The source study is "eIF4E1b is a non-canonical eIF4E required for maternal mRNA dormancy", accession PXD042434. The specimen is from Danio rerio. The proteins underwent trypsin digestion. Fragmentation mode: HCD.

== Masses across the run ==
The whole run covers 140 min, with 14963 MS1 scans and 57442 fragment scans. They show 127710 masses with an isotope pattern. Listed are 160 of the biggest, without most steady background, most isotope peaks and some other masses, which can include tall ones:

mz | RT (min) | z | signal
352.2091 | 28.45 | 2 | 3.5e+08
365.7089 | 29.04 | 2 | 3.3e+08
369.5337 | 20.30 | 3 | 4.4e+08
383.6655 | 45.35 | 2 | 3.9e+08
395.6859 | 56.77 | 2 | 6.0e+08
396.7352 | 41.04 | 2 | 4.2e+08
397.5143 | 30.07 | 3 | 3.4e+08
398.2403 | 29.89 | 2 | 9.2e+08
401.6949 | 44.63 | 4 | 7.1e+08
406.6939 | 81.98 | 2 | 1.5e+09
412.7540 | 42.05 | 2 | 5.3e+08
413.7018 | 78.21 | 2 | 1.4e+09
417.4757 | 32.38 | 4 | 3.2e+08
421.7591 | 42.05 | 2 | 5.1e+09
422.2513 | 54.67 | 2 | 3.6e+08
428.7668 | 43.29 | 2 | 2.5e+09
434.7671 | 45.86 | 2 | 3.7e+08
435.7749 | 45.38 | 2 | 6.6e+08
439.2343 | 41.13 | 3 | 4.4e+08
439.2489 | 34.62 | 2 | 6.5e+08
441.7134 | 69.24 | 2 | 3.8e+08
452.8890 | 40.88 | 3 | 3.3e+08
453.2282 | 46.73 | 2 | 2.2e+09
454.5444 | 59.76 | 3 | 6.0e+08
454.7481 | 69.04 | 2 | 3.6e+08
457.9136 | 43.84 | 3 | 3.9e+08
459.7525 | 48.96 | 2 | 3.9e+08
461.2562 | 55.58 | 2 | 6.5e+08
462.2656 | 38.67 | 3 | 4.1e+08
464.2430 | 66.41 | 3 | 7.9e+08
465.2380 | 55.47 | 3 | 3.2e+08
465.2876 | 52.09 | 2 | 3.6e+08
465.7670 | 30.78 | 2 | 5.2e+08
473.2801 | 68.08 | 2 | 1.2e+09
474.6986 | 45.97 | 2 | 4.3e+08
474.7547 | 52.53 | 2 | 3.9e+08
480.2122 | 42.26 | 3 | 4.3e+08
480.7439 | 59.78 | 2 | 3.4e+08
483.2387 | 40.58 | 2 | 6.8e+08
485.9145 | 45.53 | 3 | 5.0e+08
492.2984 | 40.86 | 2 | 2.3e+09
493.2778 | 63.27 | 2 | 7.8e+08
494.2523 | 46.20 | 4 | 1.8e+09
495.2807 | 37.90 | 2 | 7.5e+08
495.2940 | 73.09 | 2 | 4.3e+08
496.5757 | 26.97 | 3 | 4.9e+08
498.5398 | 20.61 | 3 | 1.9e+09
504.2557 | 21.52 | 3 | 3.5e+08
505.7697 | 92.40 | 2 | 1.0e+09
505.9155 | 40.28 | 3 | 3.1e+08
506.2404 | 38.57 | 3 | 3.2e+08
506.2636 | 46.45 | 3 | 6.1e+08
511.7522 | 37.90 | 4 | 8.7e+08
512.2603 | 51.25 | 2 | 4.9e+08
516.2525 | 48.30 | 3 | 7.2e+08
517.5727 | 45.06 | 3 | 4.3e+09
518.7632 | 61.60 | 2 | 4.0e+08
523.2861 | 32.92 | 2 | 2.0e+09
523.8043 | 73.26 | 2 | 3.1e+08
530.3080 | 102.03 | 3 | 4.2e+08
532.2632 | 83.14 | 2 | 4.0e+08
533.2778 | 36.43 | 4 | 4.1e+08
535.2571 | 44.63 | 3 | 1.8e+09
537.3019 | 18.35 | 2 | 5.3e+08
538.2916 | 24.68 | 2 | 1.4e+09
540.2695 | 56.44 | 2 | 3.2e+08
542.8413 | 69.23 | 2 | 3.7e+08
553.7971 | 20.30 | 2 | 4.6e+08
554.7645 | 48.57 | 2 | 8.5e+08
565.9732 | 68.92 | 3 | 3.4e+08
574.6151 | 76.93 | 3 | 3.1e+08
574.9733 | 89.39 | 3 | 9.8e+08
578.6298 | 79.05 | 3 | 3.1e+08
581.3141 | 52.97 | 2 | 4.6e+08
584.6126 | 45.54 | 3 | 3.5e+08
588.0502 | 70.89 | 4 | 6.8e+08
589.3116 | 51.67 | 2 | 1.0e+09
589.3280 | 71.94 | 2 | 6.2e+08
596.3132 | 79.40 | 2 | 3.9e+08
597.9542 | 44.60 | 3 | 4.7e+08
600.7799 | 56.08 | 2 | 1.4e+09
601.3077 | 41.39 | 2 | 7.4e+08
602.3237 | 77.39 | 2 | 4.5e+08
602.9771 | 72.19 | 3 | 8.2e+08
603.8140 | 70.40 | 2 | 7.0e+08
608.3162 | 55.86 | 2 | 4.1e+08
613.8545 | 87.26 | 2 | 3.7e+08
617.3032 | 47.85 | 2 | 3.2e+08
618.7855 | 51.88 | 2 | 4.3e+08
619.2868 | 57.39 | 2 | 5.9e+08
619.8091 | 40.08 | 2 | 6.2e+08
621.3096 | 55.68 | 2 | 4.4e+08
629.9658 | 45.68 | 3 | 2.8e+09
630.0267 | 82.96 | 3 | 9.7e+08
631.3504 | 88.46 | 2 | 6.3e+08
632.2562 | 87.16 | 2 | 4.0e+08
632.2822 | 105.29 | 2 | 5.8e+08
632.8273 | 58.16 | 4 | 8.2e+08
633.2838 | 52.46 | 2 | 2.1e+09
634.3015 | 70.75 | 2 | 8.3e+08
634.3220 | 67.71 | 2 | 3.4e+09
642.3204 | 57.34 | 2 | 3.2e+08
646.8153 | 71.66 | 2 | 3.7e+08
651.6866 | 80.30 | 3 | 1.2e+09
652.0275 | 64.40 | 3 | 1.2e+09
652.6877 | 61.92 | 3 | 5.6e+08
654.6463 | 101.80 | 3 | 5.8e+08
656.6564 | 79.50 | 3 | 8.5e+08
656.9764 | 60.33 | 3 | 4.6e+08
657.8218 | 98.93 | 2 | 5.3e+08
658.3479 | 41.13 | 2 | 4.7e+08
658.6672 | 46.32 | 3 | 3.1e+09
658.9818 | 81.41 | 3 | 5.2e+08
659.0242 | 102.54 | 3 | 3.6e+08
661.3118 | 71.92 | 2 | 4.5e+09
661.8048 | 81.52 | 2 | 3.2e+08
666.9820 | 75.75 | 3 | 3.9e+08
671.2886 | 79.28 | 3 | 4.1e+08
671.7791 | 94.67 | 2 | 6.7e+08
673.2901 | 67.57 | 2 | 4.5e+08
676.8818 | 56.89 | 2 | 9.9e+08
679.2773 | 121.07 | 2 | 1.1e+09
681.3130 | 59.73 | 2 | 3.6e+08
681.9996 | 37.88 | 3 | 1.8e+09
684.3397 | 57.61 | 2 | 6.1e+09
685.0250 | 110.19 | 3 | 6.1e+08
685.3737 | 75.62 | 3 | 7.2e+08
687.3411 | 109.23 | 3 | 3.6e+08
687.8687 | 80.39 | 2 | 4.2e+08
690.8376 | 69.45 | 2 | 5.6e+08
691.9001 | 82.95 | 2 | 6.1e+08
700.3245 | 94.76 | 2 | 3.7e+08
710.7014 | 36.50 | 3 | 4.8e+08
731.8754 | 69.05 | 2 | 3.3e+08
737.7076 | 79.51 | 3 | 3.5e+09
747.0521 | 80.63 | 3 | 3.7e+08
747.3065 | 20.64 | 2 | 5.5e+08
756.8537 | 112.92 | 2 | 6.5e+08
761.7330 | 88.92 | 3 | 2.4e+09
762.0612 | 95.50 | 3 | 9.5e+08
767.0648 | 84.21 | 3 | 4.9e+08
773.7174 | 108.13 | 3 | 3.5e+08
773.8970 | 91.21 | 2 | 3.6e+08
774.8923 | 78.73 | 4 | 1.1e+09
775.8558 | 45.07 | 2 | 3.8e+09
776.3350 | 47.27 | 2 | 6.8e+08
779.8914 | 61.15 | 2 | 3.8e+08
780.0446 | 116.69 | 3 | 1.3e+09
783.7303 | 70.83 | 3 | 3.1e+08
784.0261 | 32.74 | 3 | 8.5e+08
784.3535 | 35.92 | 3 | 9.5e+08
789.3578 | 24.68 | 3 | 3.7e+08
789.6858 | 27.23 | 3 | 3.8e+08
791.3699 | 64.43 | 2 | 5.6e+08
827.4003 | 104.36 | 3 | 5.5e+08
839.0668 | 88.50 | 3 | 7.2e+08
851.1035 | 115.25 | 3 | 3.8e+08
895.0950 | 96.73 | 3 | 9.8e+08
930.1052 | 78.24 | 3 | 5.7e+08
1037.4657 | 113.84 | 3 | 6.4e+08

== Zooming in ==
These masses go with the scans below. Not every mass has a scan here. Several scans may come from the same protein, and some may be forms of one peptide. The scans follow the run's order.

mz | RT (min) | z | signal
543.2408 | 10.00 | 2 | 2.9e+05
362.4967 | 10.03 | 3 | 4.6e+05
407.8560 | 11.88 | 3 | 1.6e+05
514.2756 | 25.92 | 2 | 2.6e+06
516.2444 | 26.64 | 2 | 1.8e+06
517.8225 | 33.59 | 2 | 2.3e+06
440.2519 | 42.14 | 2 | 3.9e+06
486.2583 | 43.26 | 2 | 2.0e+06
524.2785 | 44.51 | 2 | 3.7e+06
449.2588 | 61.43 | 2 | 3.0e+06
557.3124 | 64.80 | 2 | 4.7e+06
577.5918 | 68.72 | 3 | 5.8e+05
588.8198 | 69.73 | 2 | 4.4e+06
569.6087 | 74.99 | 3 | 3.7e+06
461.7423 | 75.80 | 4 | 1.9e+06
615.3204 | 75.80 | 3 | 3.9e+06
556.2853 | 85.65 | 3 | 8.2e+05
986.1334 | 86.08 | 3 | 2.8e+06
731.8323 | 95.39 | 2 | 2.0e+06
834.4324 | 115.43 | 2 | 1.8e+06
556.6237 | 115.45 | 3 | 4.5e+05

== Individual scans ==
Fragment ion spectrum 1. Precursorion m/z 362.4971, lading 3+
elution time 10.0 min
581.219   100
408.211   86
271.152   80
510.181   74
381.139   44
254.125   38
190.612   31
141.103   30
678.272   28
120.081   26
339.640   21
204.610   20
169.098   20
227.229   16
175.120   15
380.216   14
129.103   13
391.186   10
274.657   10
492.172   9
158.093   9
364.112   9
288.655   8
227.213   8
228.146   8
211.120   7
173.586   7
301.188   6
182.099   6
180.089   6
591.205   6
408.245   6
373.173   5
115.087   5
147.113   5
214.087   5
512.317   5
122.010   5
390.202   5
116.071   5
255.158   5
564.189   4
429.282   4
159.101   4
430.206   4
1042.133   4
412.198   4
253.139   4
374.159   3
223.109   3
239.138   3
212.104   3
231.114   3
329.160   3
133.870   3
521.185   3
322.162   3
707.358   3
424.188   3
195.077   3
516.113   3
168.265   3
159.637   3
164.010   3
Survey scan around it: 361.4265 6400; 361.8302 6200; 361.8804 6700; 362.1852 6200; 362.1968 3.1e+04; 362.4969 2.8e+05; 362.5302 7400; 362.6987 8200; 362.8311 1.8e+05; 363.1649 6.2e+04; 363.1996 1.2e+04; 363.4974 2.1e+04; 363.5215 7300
Interpretation: NRHPAEGC[+45.9877]R - fairly confident, 90%
Source protein: Uncharacterized protein pbxip1a isoform X1 (pbxip1a, A0A8M2B630)
What each peak is: 581.219: y5, 408.211: b3, 271.152: b2, 510.181: y4, 381.139: y3, 254.125: b2-NH3, 141.103: PA-CO internal, 678.272: y6, 339.640: y6++, 204.610: b3++, 169.098: PA internal, 175.120: y1, 380.216: a3, 391.186: b3-NH3, 492.172: y4-H2O, 158.093: y1-NH3, 364.112: y3-NH3, 288.655: b5++, 373.173: b7-NH3++, 390.202: b3-H2O, 564.189: y5-NH3, 253.139: b4++

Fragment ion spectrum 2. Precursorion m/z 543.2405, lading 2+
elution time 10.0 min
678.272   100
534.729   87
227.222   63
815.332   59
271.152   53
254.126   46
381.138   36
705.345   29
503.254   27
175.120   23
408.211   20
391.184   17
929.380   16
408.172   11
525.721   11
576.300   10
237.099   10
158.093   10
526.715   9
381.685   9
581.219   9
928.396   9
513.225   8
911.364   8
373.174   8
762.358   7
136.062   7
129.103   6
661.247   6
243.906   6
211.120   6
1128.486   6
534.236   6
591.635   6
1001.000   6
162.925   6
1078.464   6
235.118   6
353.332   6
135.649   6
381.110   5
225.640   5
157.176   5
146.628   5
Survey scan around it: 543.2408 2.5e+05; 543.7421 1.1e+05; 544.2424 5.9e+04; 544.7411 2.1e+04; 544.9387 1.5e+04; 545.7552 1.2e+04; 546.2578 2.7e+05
The same neutral mass as scan 1, in a different charge state and at about the same time. The peaks in common include that scan's b2, b3, y1, y3, y5 and y6.
Interpretation: NRHPAEGC[+45.9877]R - fairly confident, 90%
Source protein: Uncharacterized protein pbxip1a isoform X1 (pbxip1a, A0A8M2B630)
What each peak is: 678.272: y6, 534.729: prec-NH3++, 815.332: y7, 271.152: b2, 254.126: b2-NH3, 381.138: y3, 705.345: b6, 175.120: y1, 408.211: b3, 391.184: b3-NH3, 408.172: y7++, 576.300: b5, 158.093: y1-NH3, 381.685: b7++, 581.219: y5, 911.364: b8, 373.174: b7-NH3++, 661.247: y6-NH3, 534.236: prec-H2O++, 235.118: HP internal

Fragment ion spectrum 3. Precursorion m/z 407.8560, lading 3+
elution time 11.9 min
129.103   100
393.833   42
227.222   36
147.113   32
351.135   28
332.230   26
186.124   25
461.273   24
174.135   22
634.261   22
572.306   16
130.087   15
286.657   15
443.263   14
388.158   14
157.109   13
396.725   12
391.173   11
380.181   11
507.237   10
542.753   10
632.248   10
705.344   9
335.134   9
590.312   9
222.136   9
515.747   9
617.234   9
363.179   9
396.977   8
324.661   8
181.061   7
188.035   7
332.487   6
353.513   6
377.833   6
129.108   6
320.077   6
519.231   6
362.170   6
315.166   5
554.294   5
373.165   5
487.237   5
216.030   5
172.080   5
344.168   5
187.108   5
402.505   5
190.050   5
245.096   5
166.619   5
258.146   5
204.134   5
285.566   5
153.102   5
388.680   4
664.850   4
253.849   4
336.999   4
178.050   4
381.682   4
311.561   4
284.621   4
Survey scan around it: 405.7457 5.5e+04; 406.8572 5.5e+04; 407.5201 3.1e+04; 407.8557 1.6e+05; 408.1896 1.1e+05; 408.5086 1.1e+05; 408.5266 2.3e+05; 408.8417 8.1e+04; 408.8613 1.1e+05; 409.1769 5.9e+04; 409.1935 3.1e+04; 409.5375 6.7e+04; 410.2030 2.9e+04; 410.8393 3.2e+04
Interpretation: not identified

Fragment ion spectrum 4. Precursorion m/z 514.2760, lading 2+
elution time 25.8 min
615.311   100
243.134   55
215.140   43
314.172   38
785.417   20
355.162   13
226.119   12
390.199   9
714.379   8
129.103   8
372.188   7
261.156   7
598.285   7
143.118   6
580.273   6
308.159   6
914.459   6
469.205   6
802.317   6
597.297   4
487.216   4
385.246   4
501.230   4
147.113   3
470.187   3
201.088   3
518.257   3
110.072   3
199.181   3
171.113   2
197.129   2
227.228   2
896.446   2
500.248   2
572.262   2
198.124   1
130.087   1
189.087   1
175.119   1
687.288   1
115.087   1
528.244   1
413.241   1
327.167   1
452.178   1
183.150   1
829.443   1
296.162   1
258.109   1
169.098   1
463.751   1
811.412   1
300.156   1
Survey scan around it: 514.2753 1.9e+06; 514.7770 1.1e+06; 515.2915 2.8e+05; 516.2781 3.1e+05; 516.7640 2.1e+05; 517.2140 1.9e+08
Interpretation: LEAVPQENK - confident, 99%
Source protein: Uncharacterized protein pbxip1a isoform X1 (pbxip1a, A0A8M2B630)
What each peak is: 615.311: y5, 243.134: b2, 215.140: a2, 314.172: b3, 785.417: y7, 355.162: PQE internal, 226.119: PQ internal, 390.199: y3, 714.379: y6, 129.103: y1-H2O, 372.188: y3-H2O, 261.156: y2, 598.285: y5-NH3, 143.118: AV-CO internal, 308.159: y5++, 914.459: y8, 469.205: PQEN internal, 597.297: y5-H2O, 385.246: a4, 501.230: y4-NH3, 147.113: y1, 201.088: EA internal, 518.257: y4, 171.113: AV internal, 197.129: VP internal, 896.446: y8-H2O, 500.248: y4-H2O, 198.124: PQ-CO internal, 130.087: y1-NH3, 413.241: b4, 296.162: b3-H2O, 258.109: QE internal, 300.156: EAV internal

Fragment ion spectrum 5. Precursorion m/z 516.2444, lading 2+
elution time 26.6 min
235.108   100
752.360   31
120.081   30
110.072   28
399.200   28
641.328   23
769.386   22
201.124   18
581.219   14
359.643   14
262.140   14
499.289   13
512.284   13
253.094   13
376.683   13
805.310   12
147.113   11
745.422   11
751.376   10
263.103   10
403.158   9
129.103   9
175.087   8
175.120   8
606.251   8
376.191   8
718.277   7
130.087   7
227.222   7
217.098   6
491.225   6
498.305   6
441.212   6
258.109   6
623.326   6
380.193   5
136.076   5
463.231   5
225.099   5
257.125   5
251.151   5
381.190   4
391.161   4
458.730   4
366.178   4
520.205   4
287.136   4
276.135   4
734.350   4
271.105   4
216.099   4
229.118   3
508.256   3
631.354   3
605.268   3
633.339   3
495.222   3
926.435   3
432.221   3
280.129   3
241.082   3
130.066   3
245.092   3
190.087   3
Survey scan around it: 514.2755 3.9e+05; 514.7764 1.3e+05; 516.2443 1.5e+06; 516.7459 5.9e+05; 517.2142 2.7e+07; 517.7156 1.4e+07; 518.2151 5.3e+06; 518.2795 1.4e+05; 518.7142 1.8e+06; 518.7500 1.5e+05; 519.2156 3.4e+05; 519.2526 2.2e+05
Interpretation: DFQEIHDK - confident, 99%
Source protein: Rapunzel 2 (rpz2, B9VEN1)
What each peak is: 235.108: a2, 752.360: y6-NH3, 120.081: immonium F, 110.072: immonium H, 399.200: y3, 641.328: y5, 769.386: y6, 262.140: y2, 512.284: y4, 253.094: HD internal, 376.683: y6-NH3++, 147.113: y1, 751.376: y6-H2O, 263.103: b2, 129.103: y1-H2O, 376.191: y6-H2O++, 130.087: y1-NH3, 258.109: QE internal, 380.193: EIH internal, 225.099: HD-CO internal, 251.151: IH internal, 381.190: y3-H2O, 391.161: b3, 458.730: y7++, 366.178: IHD internal, 520.205: b4, 276.135: FQ internal, 508.256: QEIH internal, 495.222: EIHD internal, 245.092: b2-H2O

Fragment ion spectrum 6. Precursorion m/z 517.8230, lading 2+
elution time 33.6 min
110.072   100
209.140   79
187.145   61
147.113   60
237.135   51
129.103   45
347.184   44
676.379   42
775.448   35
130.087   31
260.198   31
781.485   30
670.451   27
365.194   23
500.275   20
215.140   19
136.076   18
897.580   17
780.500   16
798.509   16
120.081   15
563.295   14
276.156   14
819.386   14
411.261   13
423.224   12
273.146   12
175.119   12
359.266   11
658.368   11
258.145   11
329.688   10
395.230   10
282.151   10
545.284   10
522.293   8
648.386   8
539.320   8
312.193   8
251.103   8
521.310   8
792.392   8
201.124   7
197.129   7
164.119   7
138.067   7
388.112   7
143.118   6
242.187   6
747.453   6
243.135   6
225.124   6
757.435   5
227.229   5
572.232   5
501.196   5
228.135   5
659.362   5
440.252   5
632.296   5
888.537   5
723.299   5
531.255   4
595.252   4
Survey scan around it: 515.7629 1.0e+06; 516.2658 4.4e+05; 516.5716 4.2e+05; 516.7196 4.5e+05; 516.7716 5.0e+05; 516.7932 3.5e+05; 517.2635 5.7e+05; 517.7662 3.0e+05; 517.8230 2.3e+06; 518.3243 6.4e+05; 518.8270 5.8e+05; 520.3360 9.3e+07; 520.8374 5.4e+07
Interpretation: HVQPTIVLK - confident, 99%
Source protein: Uncharacterized protein pbxip1a isoform X1 (pbxip1a, A0A8M2B630)
What each peak is: 110.072: immonium H, 209.140: a2, 187.145: TI-CO internal, 147.113: y1, 237.135: b2, 129.103: y1-H2O, 347.184: b3-H2O, 676.379: b6, 775.448: b7, 130.087: y1-NH3, 260.198: y2, 781.485: y7-NH3, 670.451: y6, 365.194: b3, 215.140: TI internal, 897.580: y8, 780.500: y7-H2O, 798.509: y7, 563.295: b5, 411.261: PTIV internal, 273.146: b5-H2O++, 359.266: y3, 658.368: b6-H2O, 329.688: b6-H2O++, 282.151: b5++, 545.284: b5-H2O, 648.386: a6, 312.193: PTI internal, 197.129: TI-H2O internal, 242.187: y2-H2O, 747.453: a7, 757.435: b7-H2O, 228.135: VQ internal, 440.252: QPTI internal, 888.537: b8

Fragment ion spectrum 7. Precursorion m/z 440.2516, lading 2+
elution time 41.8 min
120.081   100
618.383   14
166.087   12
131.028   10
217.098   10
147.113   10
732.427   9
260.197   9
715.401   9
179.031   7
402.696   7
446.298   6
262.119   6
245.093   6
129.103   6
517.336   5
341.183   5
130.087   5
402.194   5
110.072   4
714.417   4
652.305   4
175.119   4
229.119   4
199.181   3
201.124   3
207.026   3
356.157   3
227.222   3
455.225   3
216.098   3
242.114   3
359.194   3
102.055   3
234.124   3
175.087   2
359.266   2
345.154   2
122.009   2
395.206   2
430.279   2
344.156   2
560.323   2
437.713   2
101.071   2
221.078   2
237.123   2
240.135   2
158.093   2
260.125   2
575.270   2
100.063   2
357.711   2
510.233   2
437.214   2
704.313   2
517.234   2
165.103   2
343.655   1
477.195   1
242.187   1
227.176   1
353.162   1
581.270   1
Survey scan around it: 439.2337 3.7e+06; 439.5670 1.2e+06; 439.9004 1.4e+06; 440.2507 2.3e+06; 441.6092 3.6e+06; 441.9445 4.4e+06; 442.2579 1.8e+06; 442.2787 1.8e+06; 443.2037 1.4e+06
Interpretation: FNTASVIK - confident, 99%
Source protein: 116 kDa U5 small nuclear ribonucleoprotein component isoform X1 (eftud2, A0AC58IHT3)
What each peak is: 120.081: immonium F, 618.383: y6, 147.113: y1, 732.427: y7, 260.197: y2, 715.401: y7-NH3, 446.298: y4, 262.119: b2, 245.093: b2-NH3, 129.103: y1-H2O, 517.336: y5, 130.087: y1-NH3, 714.417: y7-H2O, 216.098: NT internal, 242.114: TAS-H2O internal, 359.194: TASV internal, 234.124: a2, 359.266: y3, 345.154: b3-H2O, 260.125: TAS internal, 357.711: y7-H2O++, 242.187: y2-H2O

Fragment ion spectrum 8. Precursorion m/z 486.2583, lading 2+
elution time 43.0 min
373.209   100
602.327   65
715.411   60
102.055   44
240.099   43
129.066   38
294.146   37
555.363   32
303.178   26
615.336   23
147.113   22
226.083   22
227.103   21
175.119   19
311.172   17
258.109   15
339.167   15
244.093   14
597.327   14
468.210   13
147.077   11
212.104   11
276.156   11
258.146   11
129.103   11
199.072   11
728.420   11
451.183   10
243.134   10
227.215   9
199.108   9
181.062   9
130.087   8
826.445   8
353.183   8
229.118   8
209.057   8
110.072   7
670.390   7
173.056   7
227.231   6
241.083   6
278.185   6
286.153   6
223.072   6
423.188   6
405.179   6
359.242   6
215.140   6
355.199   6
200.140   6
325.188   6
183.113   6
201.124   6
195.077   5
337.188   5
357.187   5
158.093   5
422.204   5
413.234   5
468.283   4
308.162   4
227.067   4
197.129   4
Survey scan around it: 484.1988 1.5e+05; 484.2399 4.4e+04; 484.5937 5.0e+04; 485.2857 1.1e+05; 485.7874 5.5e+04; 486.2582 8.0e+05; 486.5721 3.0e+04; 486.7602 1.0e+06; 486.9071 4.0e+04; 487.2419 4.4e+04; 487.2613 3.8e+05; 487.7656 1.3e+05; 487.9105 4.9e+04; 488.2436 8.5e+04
Interpretation: ENIELPEK - fairly confident, 95%
Source protein: Uncharacterized protein pbxip1a isoform X1 (pbxip1a, A0A8M2B630)
What each peak is: 373.209: y3, 102.055: a1, 615.336: y5, 147.113: y1, 226.083: b2-H2O, 339.167: b3-H2O, 244.093: b2, 597.327: y5-H2O, 468.210: b4-H2O, 276.156: y2, 258.146: y2-H2O, 129.103: y1-H2O, 728.420: y6, 130.087: y1-NH3, 355.199: y3-H2O, 468.283: y4-H2O, 227.067: b2-NH3

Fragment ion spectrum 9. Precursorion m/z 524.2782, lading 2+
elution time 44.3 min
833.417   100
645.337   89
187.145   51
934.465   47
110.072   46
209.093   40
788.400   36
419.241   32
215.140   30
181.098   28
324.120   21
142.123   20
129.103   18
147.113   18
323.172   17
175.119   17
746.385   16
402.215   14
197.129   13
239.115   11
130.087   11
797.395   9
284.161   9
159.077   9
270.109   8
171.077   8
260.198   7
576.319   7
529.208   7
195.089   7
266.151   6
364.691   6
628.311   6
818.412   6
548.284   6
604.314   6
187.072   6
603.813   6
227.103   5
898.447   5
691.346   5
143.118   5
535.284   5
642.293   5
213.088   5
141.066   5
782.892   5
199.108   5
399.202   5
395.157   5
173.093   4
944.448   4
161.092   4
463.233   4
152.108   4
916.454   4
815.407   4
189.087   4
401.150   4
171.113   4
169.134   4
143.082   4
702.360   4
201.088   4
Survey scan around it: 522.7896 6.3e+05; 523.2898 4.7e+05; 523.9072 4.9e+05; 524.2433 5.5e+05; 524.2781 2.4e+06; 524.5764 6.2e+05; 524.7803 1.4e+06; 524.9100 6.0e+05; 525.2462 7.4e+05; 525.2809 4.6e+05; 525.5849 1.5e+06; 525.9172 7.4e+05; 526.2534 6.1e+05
Interpretation: ITSTPEPFR - confident, 99%
Source protein: Uncharacterized protein pbxip1a isoform X1 (pbxip1a, A0A8M2B630)
What each peak is: 833.417: y7, 645.337: y5, 187.145: a2, 934.465: y8, 209.093: PE-H2O internal, 419.241: y3, 215.140: b2, 181.098: TP-H2O internal, 323.172: y5++, 175.119: y1, 746.385: y6, 402.215: y3-NH3, 197.129: b2-H2O, 284.161: b3-H2O, 171.077: TS-H2O internal, 364.691: y6-H2O++, 628.311: y5-NH3, 548.284: y4, 227.103: PE internal, 199.108: TP internal, 161.092: TS-CO internal, 916.454: y8-H2O, 815.407: y7-H2O, 189.087: TS internal, 171.113: TP-CO internal

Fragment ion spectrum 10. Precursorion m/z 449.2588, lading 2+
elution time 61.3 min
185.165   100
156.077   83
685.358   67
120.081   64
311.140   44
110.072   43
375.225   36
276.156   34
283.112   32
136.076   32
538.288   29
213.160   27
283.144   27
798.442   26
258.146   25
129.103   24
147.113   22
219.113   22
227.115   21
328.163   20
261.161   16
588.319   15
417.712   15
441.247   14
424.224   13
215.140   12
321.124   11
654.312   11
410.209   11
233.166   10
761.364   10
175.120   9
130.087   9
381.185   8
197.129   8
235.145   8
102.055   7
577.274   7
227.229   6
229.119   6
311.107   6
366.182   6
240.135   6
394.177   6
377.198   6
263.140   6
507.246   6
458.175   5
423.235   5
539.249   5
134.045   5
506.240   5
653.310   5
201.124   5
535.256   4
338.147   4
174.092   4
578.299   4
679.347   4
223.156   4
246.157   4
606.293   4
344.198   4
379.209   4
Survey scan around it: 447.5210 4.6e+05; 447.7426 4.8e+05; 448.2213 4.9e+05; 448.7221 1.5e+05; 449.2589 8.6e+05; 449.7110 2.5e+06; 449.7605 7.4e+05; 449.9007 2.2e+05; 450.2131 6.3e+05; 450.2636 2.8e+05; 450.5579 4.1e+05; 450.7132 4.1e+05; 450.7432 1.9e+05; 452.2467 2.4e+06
Interpretation: VLFYVEK - confident, 99%
Source protein: Rapunzel 2 (rpz2, B9VEN1)
What each peak is: 185.165: a2, 685.358: y5, 120.081: immonium F, 311.140: FY internal, 375.225: y3, 276.156: y2, 136.076: immonium Y, 538.288: y4, 213.160: b2, 283.144: FY-CO internal, 798.442: y6, 258.146: y2-H2O, 129.103: y1-H2O, 147.113: y1, 261.161: LF internal, 424.224: LFY internal, 410.209: FYV internal, 233.166: LF-CO internal, 130.087: y1-NH3, 235.145: YV-CO internal, 102.055: immonium E, 229.119: VE internal, 263.140: YV internal, 539.249: FYVE internal, 201.124: VE-CO internal

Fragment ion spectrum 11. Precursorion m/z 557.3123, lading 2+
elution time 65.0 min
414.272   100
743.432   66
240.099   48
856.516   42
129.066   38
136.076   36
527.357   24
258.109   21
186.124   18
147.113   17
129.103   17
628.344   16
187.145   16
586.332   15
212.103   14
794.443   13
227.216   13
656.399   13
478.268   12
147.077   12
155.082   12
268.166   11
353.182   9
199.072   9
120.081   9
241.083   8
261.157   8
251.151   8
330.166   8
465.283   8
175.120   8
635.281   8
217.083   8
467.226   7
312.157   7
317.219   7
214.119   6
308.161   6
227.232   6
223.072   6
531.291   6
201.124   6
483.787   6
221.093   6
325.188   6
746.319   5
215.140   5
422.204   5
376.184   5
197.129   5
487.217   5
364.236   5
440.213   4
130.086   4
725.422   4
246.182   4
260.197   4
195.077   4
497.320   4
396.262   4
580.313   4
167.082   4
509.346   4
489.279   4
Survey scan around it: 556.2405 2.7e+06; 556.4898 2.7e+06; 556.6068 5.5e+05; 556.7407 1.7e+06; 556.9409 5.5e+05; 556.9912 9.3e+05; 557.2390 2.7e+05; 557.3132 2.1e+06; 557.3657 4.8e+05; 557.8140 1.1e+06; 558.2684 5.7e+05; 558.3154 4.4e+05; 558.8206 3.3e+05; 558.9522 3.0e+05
Interpretation: EQLSELPGLK - confident, 99%
Source protein: Uncharacterized protein pbxip1a isoform X1 (pbxip1a, A0A8M2B630)
What each peak is: 414.272: y4, 743.432: y7, 240.099: b2-H2O, 856.516: y8, 527.357: y5, 258.109: b2, 147.113: y1, 129.103: y1-H2O, 656.399: y6, 155.082: PG internal, 268.166: LPG internal, 353.182: b3-H2O, 199.072: SE-H2O internal, 241.083: b2-NH3, 330.166: LSE internal, 217.083: SE internal, 312.157: LSE-H2O internal, 317.219: y3, 201.124: LS internal, 483.787: y9-H2O++, 440.213: b4-H2O, 130.086: y1-NH3, 725.422: y7-H2O, 260.197: y2, 396.262: y4-H2O

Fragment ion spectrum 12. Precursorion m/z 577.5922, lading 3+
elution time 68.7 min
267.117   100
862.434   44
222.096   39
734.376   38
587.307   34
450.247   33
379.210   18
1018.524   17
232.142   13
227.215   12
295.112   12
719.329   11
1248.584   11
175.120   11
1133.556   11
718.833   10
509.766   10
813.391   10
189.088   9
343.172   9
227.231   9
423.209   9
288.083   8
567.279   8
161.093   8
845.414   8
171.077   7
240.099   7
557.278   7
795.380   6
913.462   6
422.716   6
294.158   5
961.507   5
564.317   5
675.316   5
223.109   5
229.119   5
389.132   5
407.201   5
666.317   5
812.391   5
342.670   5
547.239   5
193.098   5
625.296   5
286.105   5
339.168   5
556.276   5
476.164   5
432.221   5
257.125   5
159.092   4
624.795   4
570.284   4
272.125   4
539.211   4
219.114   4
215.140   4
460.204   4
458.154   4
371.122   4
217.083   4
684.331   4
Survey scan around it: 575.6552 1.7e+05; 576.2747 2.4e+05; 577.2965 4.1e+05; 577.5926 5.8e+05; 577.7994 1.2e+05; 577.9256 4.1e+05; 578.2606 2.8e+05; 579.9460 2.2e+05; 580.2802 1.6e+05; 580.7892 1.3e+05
Interpretation: MYSTDDGVQFHAFGR - confident, 99%
Source protein: 116 kDa U5 small nuclear ribonucleoprotein component isoform X1 (eftud2, A0AC58IHT3)
What each peak is: 267.117: a2, 862.434: y7, 734.376: y6, 587.307: y5, 450.247: y4, 379.210: y3, 1018.524: y9, 232.142: y2, 295.112: b2, 719.329: y13++ isotope, 1248.584: y11, 175.120: y1, 1133.556: y10, 718.833: y13++, 509.766: y9++, 189.088: ST internal, 423.209: y7-NH3++, 288.083: DDG internal, 567.279: y10++, 161.093: ST-CO internal, 845.414: y7-NH3, 171.077: ST-H2O internal, 294.158: y5++, 961.507: y8, 675.316: y12++, 389.132: TDDG internal, 666.317: y12-H2O++, 625.296: y11++ isotope, 624.795: y11++, 570.284: y5-NH3, 272.125: DGV internal, 219.114: AF internal, 217.083: TD internal

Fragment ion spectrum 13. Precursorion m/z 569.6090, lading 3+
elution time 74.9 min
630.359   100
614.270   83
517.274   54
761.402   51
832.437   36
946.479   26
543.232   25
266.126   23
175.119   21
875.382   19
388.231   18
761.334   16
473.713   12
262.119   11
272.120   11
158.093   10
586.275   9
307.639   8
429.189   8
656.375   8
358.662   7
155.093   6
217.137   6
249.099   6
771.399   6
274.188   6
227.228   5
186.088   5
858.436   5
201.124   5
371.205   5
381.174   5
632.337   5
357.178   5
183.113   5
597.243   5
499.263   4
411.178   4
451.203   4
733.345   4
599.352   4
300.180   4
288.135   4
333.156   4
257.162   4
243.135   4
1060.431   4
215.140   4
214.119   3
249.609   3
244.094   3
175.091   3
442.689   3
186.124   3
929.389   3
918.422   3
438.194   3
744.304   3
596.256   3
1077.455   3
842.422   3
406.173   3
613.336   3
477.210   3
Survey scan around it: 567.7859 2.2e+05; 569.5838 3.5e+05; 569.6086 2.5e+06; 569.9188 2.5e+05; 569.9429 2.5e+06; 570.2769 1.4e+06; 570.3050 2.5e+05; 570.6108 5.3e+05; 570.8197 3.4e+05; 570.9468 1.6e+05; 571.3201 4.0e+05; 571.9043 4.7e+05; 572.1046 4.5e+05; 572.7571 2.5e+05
Interpretation: HQYNAFNAMLENVR - confident, 99%
Source protein: Rapunzel 2 (rpz2, B9VEN1)
What each peak is: 630.359: y5, 614.270: b5, 517.274: y4, 761.402: y6, 832.437: y7, 946.479: y8, 543.232: b4, 266.126: b2, 175.119: y1, 875.382: b7, 388.231: y3, 761.334: b6, 473.713: b8++, 262.119: FN internal, 272.120: b4++, 158.093: y1-NH3, 586.275: a5, 307.639: b5++, 429.189: b3, 249.099: b2-NH3, 274.188: y2, 186.088: NA internal, 371.205: y3-NH3, 381.174: b6++, 357.178: LEN internal, 597.243: b5-NH3, 499.263: y4-H2O, 411.178: b3-H2O, 733.345: a6, 333.156: NAF internal, 257.162: y2-NH3, 243.135: LE internal, 1060.431: b9-NH3, 215.140: LE-CO internal, 214.119: NV internal, 244.094: EN internal, 186.124: NV-CO internal, 929.389: b8-NH3, 438.194: b7++, 596.256: b5-H2O, 1077.455: b9, 406.173: QYN internal, 613.336: y5-NH3, 477.210: QYNA internal

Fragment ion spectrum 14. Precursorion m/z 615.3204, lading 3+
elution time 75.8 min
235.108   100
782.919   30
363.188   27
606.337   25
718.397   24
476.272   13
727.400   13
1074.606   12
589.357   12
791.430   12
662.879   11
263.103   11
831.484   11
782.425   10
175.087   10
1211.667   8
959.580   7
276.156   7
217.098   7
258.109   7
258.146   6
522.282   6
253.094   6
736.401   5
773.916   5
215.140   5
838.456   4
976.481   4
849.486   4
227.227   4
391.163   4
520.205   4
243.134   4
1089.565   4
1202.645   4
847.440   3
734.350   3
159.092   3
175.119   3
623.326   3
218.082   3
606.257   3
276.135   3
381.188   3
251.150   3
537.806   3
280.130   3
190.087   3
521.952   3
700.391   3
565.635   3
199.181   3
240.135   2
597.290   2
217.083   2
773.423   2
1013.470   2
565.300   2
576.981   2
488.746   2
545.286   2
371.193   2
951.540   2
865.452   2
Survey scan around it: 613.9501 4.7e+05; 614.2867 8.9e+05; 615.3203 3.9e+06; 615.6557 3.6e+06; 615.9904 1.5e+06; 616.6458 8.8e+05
Compared with scan 5, this peptide measures about 812.47 Da heavier. Shared peaks include scan 5's b2, b3 and b4. Shifted by that mass: that scan's y1 to 959.580 (y8 here), y2 to 1074.606 (y9 here), y3 to 1211.667 (y10 here).
Interpretation: DFQEIHDKLEIISEK - confident, 99%
Source protein: Rapunzel 2 (rpz2, B9VEN1)
What each peak is: 235.108: a2, 782.919: y13-NH3++, 363.188: y3, 606.337: y10++, 718.397: y6, 476.272: y4, 727.400: y12++, 1074.606: y9, 589.357: y5, 791.430: y13++, 662.879: y11++, 263.103: b2, 831.484: y7, 782.425: y13-H2O++, 1211.667: y10, 959.580: y8, 276.156: y2, 258.109: QE internal, 258.146: y2-H2O, 253.094: HD internal, 215.140: EI-CO internal, 391.163: b3, 520.205: b4, 243.134: EI internal, 276.135: FQ internal, 381.188: HDK internal, 251.150: IH internal, 537.806: y9++, 700.391: y6-H2O, 217.083: SE internal, 1013.470: b8, 576.981: y14+++, 371.193: QEI internal

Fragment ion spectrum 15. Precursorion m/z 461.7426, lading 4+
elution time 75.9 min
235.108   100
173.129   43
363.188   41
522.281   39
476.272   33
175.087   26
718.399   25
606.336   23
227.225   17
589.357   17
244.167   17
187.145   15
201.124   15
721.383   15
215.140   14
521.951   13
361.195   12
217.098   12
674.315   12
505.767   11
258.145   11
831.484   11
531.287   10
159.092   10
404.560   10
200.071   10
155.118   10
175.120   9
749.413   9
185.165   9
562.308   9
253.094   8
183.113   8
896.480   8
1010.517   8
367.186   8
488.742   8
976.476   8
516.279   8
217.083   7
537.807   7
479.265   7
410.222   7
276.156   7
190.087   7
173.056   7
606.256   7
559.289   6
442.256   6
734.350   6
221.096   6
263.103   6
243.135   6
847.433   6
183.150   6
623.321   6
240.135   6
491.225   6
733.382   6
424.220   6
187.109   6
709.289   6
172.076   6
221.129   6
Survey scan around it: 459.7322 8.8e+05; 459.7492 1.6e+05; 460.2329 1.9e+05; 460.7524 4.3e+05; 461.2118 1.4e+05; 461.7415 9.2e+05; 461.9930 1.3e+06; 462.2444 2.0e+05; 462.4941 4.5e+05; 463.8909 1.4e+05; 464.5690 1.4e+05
Same neutral mass as scan 14, at another charge and at about the same time. The peaks in common include that scan's y2, y3, y4, y5, y6, y7, y9++ and y10++.
Interpretation: DFQEIHDKLEIISEK - confident, 99%
Source protein: Rapunzel 2 (rpz2, B9VEN1)
What each peak is: 235.108: a2, 363.188: y3, 476.272: y4, 718.399: y6, 606.336: y10++, 589.357: y5, 258.145: y2-H2O, 831.484: y7, 404.560: y10+++, 537.807: y9++, 276.156: y2, 442.256: y11+++, 263.103: b2

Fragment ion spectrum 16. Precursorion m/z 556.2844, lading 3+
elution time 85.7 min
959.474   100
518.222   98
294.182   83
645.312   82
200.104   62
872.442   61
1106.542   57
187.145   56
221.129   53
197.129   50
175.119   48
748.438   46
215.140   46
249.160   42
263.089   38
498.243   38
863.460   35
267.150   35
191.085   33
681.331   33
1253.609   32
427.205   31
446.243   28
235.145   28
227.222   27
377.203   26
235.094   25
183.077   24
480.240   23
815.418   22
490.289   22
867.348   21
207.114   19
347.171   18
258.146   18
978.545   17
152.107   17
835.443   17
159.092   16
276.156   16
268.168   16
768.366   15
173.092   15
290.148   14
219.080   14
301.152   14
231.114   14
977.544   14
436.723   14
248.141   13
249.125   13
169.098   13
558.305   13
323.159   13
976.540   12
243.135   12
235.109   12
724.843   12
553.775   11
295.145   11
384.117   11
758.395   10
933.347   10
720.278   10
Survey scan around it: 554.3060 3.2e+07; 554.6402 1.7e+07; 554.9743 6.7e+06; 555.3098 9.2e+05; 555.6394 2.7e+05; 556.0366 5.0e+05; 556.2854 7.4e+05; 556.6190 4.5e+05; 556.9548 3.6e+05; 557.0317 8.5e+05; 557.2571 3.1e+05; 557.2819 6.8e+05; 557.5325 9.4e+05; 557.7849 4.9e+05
Interpretation: LTAQFFSGGIFAHDR - confident, 99%
Source protein: Uncharacterized protein pbxip1a isoform X1 (pbxip1a, A0A8M2B630)
What each peak is: 959.474: y9, 645.312: y5, 200.104: AQ internal, 872.442: y8, 1106.542: y10, 187.145: a2, 197.129: b2-H2O, 175.119: y1, 215.140: b2, 498.243: y4, 267.150: FF-CO internal, 1253.609: y11, 427.205: y3, 480.240: y9++, 815.418: y7, 207.114: FS-CO internal, 347.171: AQF internal, 268.168: b3-H2O, 173.092: TA internal, 290.148: y2, 301.152: TAQ internal, 436.723: y8++, 323.159: y5++, 235.109: FS internal, 553.775: y10++, 295.145: FF internal, 758.395: y6

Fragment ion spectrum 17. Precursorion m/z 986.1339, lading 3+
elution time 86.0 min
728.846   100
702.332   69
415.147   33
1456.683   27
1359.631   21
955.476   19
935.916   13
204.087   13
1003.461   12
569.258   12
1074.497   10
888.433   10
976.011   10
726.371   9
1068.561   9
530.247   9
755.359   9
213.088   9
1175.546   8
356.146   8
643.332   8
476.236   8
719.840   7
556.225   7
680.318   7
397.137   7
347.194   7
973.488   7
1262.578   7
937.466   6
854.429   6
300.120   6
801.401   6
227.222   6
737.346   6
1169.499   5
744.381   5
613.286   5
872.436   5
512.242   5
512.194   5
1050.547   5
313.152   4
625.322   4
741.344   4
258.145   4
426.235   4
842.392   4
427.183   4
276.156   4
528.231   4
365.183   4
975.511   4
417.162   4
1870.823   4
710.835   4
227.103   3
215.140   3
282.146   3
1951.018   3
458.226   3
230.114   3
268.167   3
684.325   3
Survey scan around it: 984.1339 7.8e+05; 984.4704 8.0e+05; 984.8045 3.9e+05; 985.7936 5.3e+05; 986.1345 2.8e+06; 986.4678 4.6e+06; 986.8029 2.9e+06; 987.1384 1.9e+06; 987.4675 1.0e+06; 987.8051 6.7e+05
Interpretation: LTAEDLTQTIPDSDPPSTADSVPEEAEK - confident, 99%
Source protein: Uncharacterized protein pbxip1a isoform X1 (pbxip1a, A0A8M2B630)
What each peak is: 728.846: y14++, 702.332: y6, 415.147: PDSD internal, 1456.683: y14, 1359.631: y13, 955.476: b9-H2O, 935.916: y18++, 1003.461: y9, 569.258: PPSTAD internal, 1074.497: y10, 888.433: y8, 726.371: b7-H2O, 1068.561: b10-H2O, 530.247: b5, 213.088: PD internal, 1175.546: y11, 356.146: PEE internal, 643.332: b6, 476.236: y4, 719.840: y14-H2O++, 556.225: PEEAE internal, 680.318: y13++, 347.194: y3, 973.488: b9, 1262.578: y12, 854.429: b8-H2O, 300.120: PDS internal, 801.401: y7, 744.381: b7, 872.436: b8, 512.242: b5-H2O, 625.322: b6-H2O, 258.145: y2-H2O, 427.183: PEEA internal, 276.156: y2, 417.162: TAED internal, 1870.823: y18, 227.103: PE internal, 215.140: b2, 282.146: PPS internal, 458.226: y4-H2O, 230.114: TQ internal, 268.167: b3-H2O, 684.325: y6-H2O

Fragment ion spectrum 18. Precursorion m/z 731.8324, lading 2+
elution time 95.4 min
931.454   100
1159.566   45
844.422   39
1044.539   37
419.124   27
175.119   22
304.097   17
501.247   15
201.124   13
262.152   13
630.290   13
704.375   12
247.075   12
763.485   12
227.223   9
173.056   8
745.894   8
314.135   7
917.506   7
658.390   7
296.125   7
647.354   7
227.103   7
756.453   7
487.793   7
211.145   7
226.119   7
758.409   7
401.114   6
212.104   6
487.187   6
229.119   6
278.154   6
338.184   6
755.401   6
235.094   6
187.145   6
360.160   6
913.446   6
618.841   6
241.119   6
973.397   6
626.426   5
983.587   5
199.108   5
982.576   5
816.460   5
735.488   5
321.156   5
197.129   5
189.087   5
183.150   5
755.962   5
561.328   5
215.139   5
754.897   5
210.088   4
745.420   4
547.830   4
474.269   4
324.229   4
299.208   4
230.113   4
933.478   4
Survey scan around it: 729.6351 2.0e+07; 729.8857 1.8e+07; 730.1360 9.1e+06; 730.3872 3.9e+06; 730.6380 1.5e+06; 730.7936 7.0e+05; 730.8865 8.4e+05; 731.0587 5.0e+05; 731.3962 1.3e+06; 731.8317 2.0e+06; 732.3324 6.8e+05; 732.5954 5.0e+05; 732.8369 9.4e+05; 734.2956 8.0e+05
Interpretation: DGMDLSLTEYYR - confident, 99%
Source protein: Rapunzel 2 (rpz2, B9VEN1)
What each peak is: 931.454: y7, 1159.566: y9, 844.422: y6, 1044.539: y8, 419.124: b4, 175.119: y1, 304.097: b3, 501.247: y3, 201.124: LS internal, 630.290: y4, 247.075: MD internal, 173.056: b2, 401.114: b4-H2O, 229.119: DL internal, 338.184: y2, 187.145: LT-CO internal, 360.160: MDL internal, 913.446: y7-H2O, 321.156: y2-NH3, 197.129: LT-H2O internal, 215.139: LT internal

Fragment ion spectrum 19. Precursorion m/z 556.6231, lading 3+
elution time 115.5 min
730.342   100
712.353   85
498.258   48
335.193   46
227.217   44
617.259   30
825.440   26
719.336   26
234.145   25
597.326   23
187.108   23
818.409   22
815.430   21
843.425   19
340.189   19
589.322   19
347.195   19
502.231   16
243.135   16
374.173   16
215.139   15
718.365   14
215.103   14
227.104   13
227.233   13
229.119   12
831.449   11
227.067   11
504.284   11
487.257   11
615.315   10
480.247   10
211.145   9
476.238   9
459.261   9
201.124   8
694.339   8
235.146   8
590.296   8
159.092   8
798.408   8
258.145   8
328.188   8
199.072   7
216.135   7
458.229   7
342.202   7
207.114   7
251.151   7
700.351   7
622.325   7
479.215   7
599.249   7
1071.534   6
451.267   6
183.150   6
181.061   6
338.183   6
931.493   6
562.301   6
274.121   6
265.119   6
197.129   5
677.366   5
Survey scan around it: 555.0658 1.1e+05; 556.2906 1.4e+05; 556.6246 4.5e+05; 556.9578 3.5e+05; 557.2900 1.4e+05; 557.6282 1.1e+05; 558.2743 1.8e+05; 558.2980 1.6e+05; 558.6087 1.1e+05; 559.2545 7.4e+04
Interpretation: LPEFQDLLDVYTSK - confident, 99%
Source protein: Uncharacterized protein pbxip1a isoform X1 (pbxip1a, A0A8M2B630)
What each peak is: 730.342: b6, 712.353: y6, 498.258: y4, 335.193: y3, 617.259: PEFQD internal, 825.440: y7, 234.145: y2, 597.326: y5, 187.108: DV-CO internal, 815.430: a7, 843.425: b7, 340.189: b3, 502.231: PEFQ internal, 374.173: PEF internal, 215.103: DV internal, 227.104: PE internal, 229.119: DL internal, 487.257: b4, 615.315: b5, 480.247: y4-H2O, 211.145: b2, 459.261: a4, 201.124: DL-CO internal, 694.339: y6-H2O, 328.188: LDV internal, 216.135: y2-H2O, 342.202: DLL internal, 479.215: DVYT internal, 1071.534: b9, 183.150: a2, 265.119: YT internal

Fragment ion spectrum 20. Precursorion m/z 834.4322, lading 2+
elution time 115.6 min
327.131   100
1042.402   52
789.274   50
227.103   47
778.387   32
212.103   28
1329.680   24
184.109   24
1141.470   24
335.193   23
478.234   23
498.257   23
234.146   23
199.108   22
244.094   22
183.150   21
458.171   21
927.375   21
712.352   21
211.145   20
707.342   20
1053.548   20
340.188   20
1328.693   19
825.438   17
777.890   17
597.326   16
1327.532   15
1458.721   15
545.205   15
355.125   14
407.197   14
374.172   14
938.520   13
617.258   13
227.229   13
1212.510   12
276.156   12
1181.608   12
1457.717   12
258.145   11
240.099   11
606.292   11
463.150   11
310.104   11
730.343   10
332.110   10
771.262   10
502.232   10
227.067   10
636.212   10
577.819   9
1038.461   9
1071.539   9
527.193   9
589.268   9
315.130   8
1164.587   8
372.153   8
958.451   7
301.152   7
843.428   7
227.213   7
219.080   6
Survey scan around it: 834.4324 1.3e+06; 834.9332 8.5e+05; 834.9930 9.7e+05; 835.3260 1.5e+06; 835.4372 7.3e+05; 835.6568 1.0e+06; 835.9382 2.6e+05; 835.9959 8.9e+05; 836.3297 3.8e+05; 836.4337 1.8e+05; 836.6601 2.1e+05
Same neutral mass as scan 19, at another charge and at about the same time. Recurring here: that scan's b7, b9, y2, y3, y4, y5, y6 and y7.
Interpretation: LPEFQDLLDVYTSK - confident, 99%
Source protein: Uncharacterized protein pbxip1a isoform X1 (pbxip1a, A0A8M2B630)
What each peak is: 335.193: y3, 498.257: y4, 234.146: y2, 183.150: a2, 712.352: y6, 211.145: b2, 1053.548: y9, 340.188: b3, 825.438: y7, 777.890: y13++, 597.326: y5, 1458.721: y12 isotope, 374.172: PEF internal, 938.520: y8, 617.258: PEFQD internal, 1181.608: y10, 1457.717: y12, 730.343: b6, 502.232: PEFQ internal, 1071.539: b9, 1164.587: y10-NH3, 843.428: b7

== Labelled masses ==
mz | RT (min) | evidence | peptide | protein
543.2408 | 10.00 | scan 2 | NRHPAEGC[+45.9877]R | pbxip1a
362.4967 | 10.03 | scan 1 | NRHPAEGC[+45.9877]R | pbxip1a
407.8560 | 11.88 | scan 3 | no label | -
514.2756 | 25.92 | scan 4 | LEAVPQENK | pbxip1a
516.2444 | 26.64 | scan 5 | DFQEIHDK | rpz2
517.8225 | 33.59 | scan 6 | HVQPTIVLK | pbxip1a
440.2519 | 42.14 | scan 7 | FNTASVIK | eftud2
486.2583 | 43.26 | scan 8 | ENIELPEK | pbxip1a
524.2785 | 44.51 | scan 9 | ITSTPEPFR | pbxip1a
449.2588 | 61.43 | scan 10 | VLFYVEK | rpz2
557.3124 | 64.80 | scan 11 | EQLSELPGLK | pbxip1a
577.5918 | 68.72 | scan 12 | MYSTDDGVQFHAFGR | eftud2
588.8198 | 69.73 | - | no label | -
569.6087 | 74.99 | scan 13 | HQYNAFNAMLENVR | rpz2
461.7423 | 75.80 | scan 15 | DFQEIHDKLEIISEK | rpz2
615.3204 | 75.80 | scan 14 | DFQEIHDKLEIISEK | rpz2
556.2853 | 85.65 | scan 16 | LTAQFFSGGIFAHDR | pbxip1a
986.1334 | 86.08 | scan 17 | LTAEDLTQTIPDSDPPSTADSVPEEAEK | pbxip1a
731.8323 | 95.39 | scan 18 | DGMDLSLTEYYR | rpz2
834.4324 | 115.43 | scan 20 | LPEFQDLLDVYTSK | pbxip1a
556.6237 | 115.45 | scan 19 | LPEFQDLLDVYTSK | pbxip1a

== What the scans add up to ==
- Scans 1, 2, 4, 6, 8, 9, 11, 16, 17, 19 and 20: 9 peptides of Uncharacterized protein pbxip1a isoform X1 (pbxip1a, A0A8M2B630). These scans cover residues 180-188, 274-281, 312-320, 441-450, 466-493, 644-652, 668-690 and 696-710 of its 757 residues.
- Scans 5, 10, 13, 14, 15 and 18: 5 peptides of Rapunzel 2 (rpz2, B9VEN1). These scans cover residues 14-20, 56-70, 96-109 and 129-140 of its 225 residues.
- Scans 7 and 12: 2 peptides of 116 kDa U5 small nuclear ribonucleoprotein component isoform X1 (eftud2, A0AC58IHT3). These scans cover residues 482-496 and 583-590 of its 973 residues.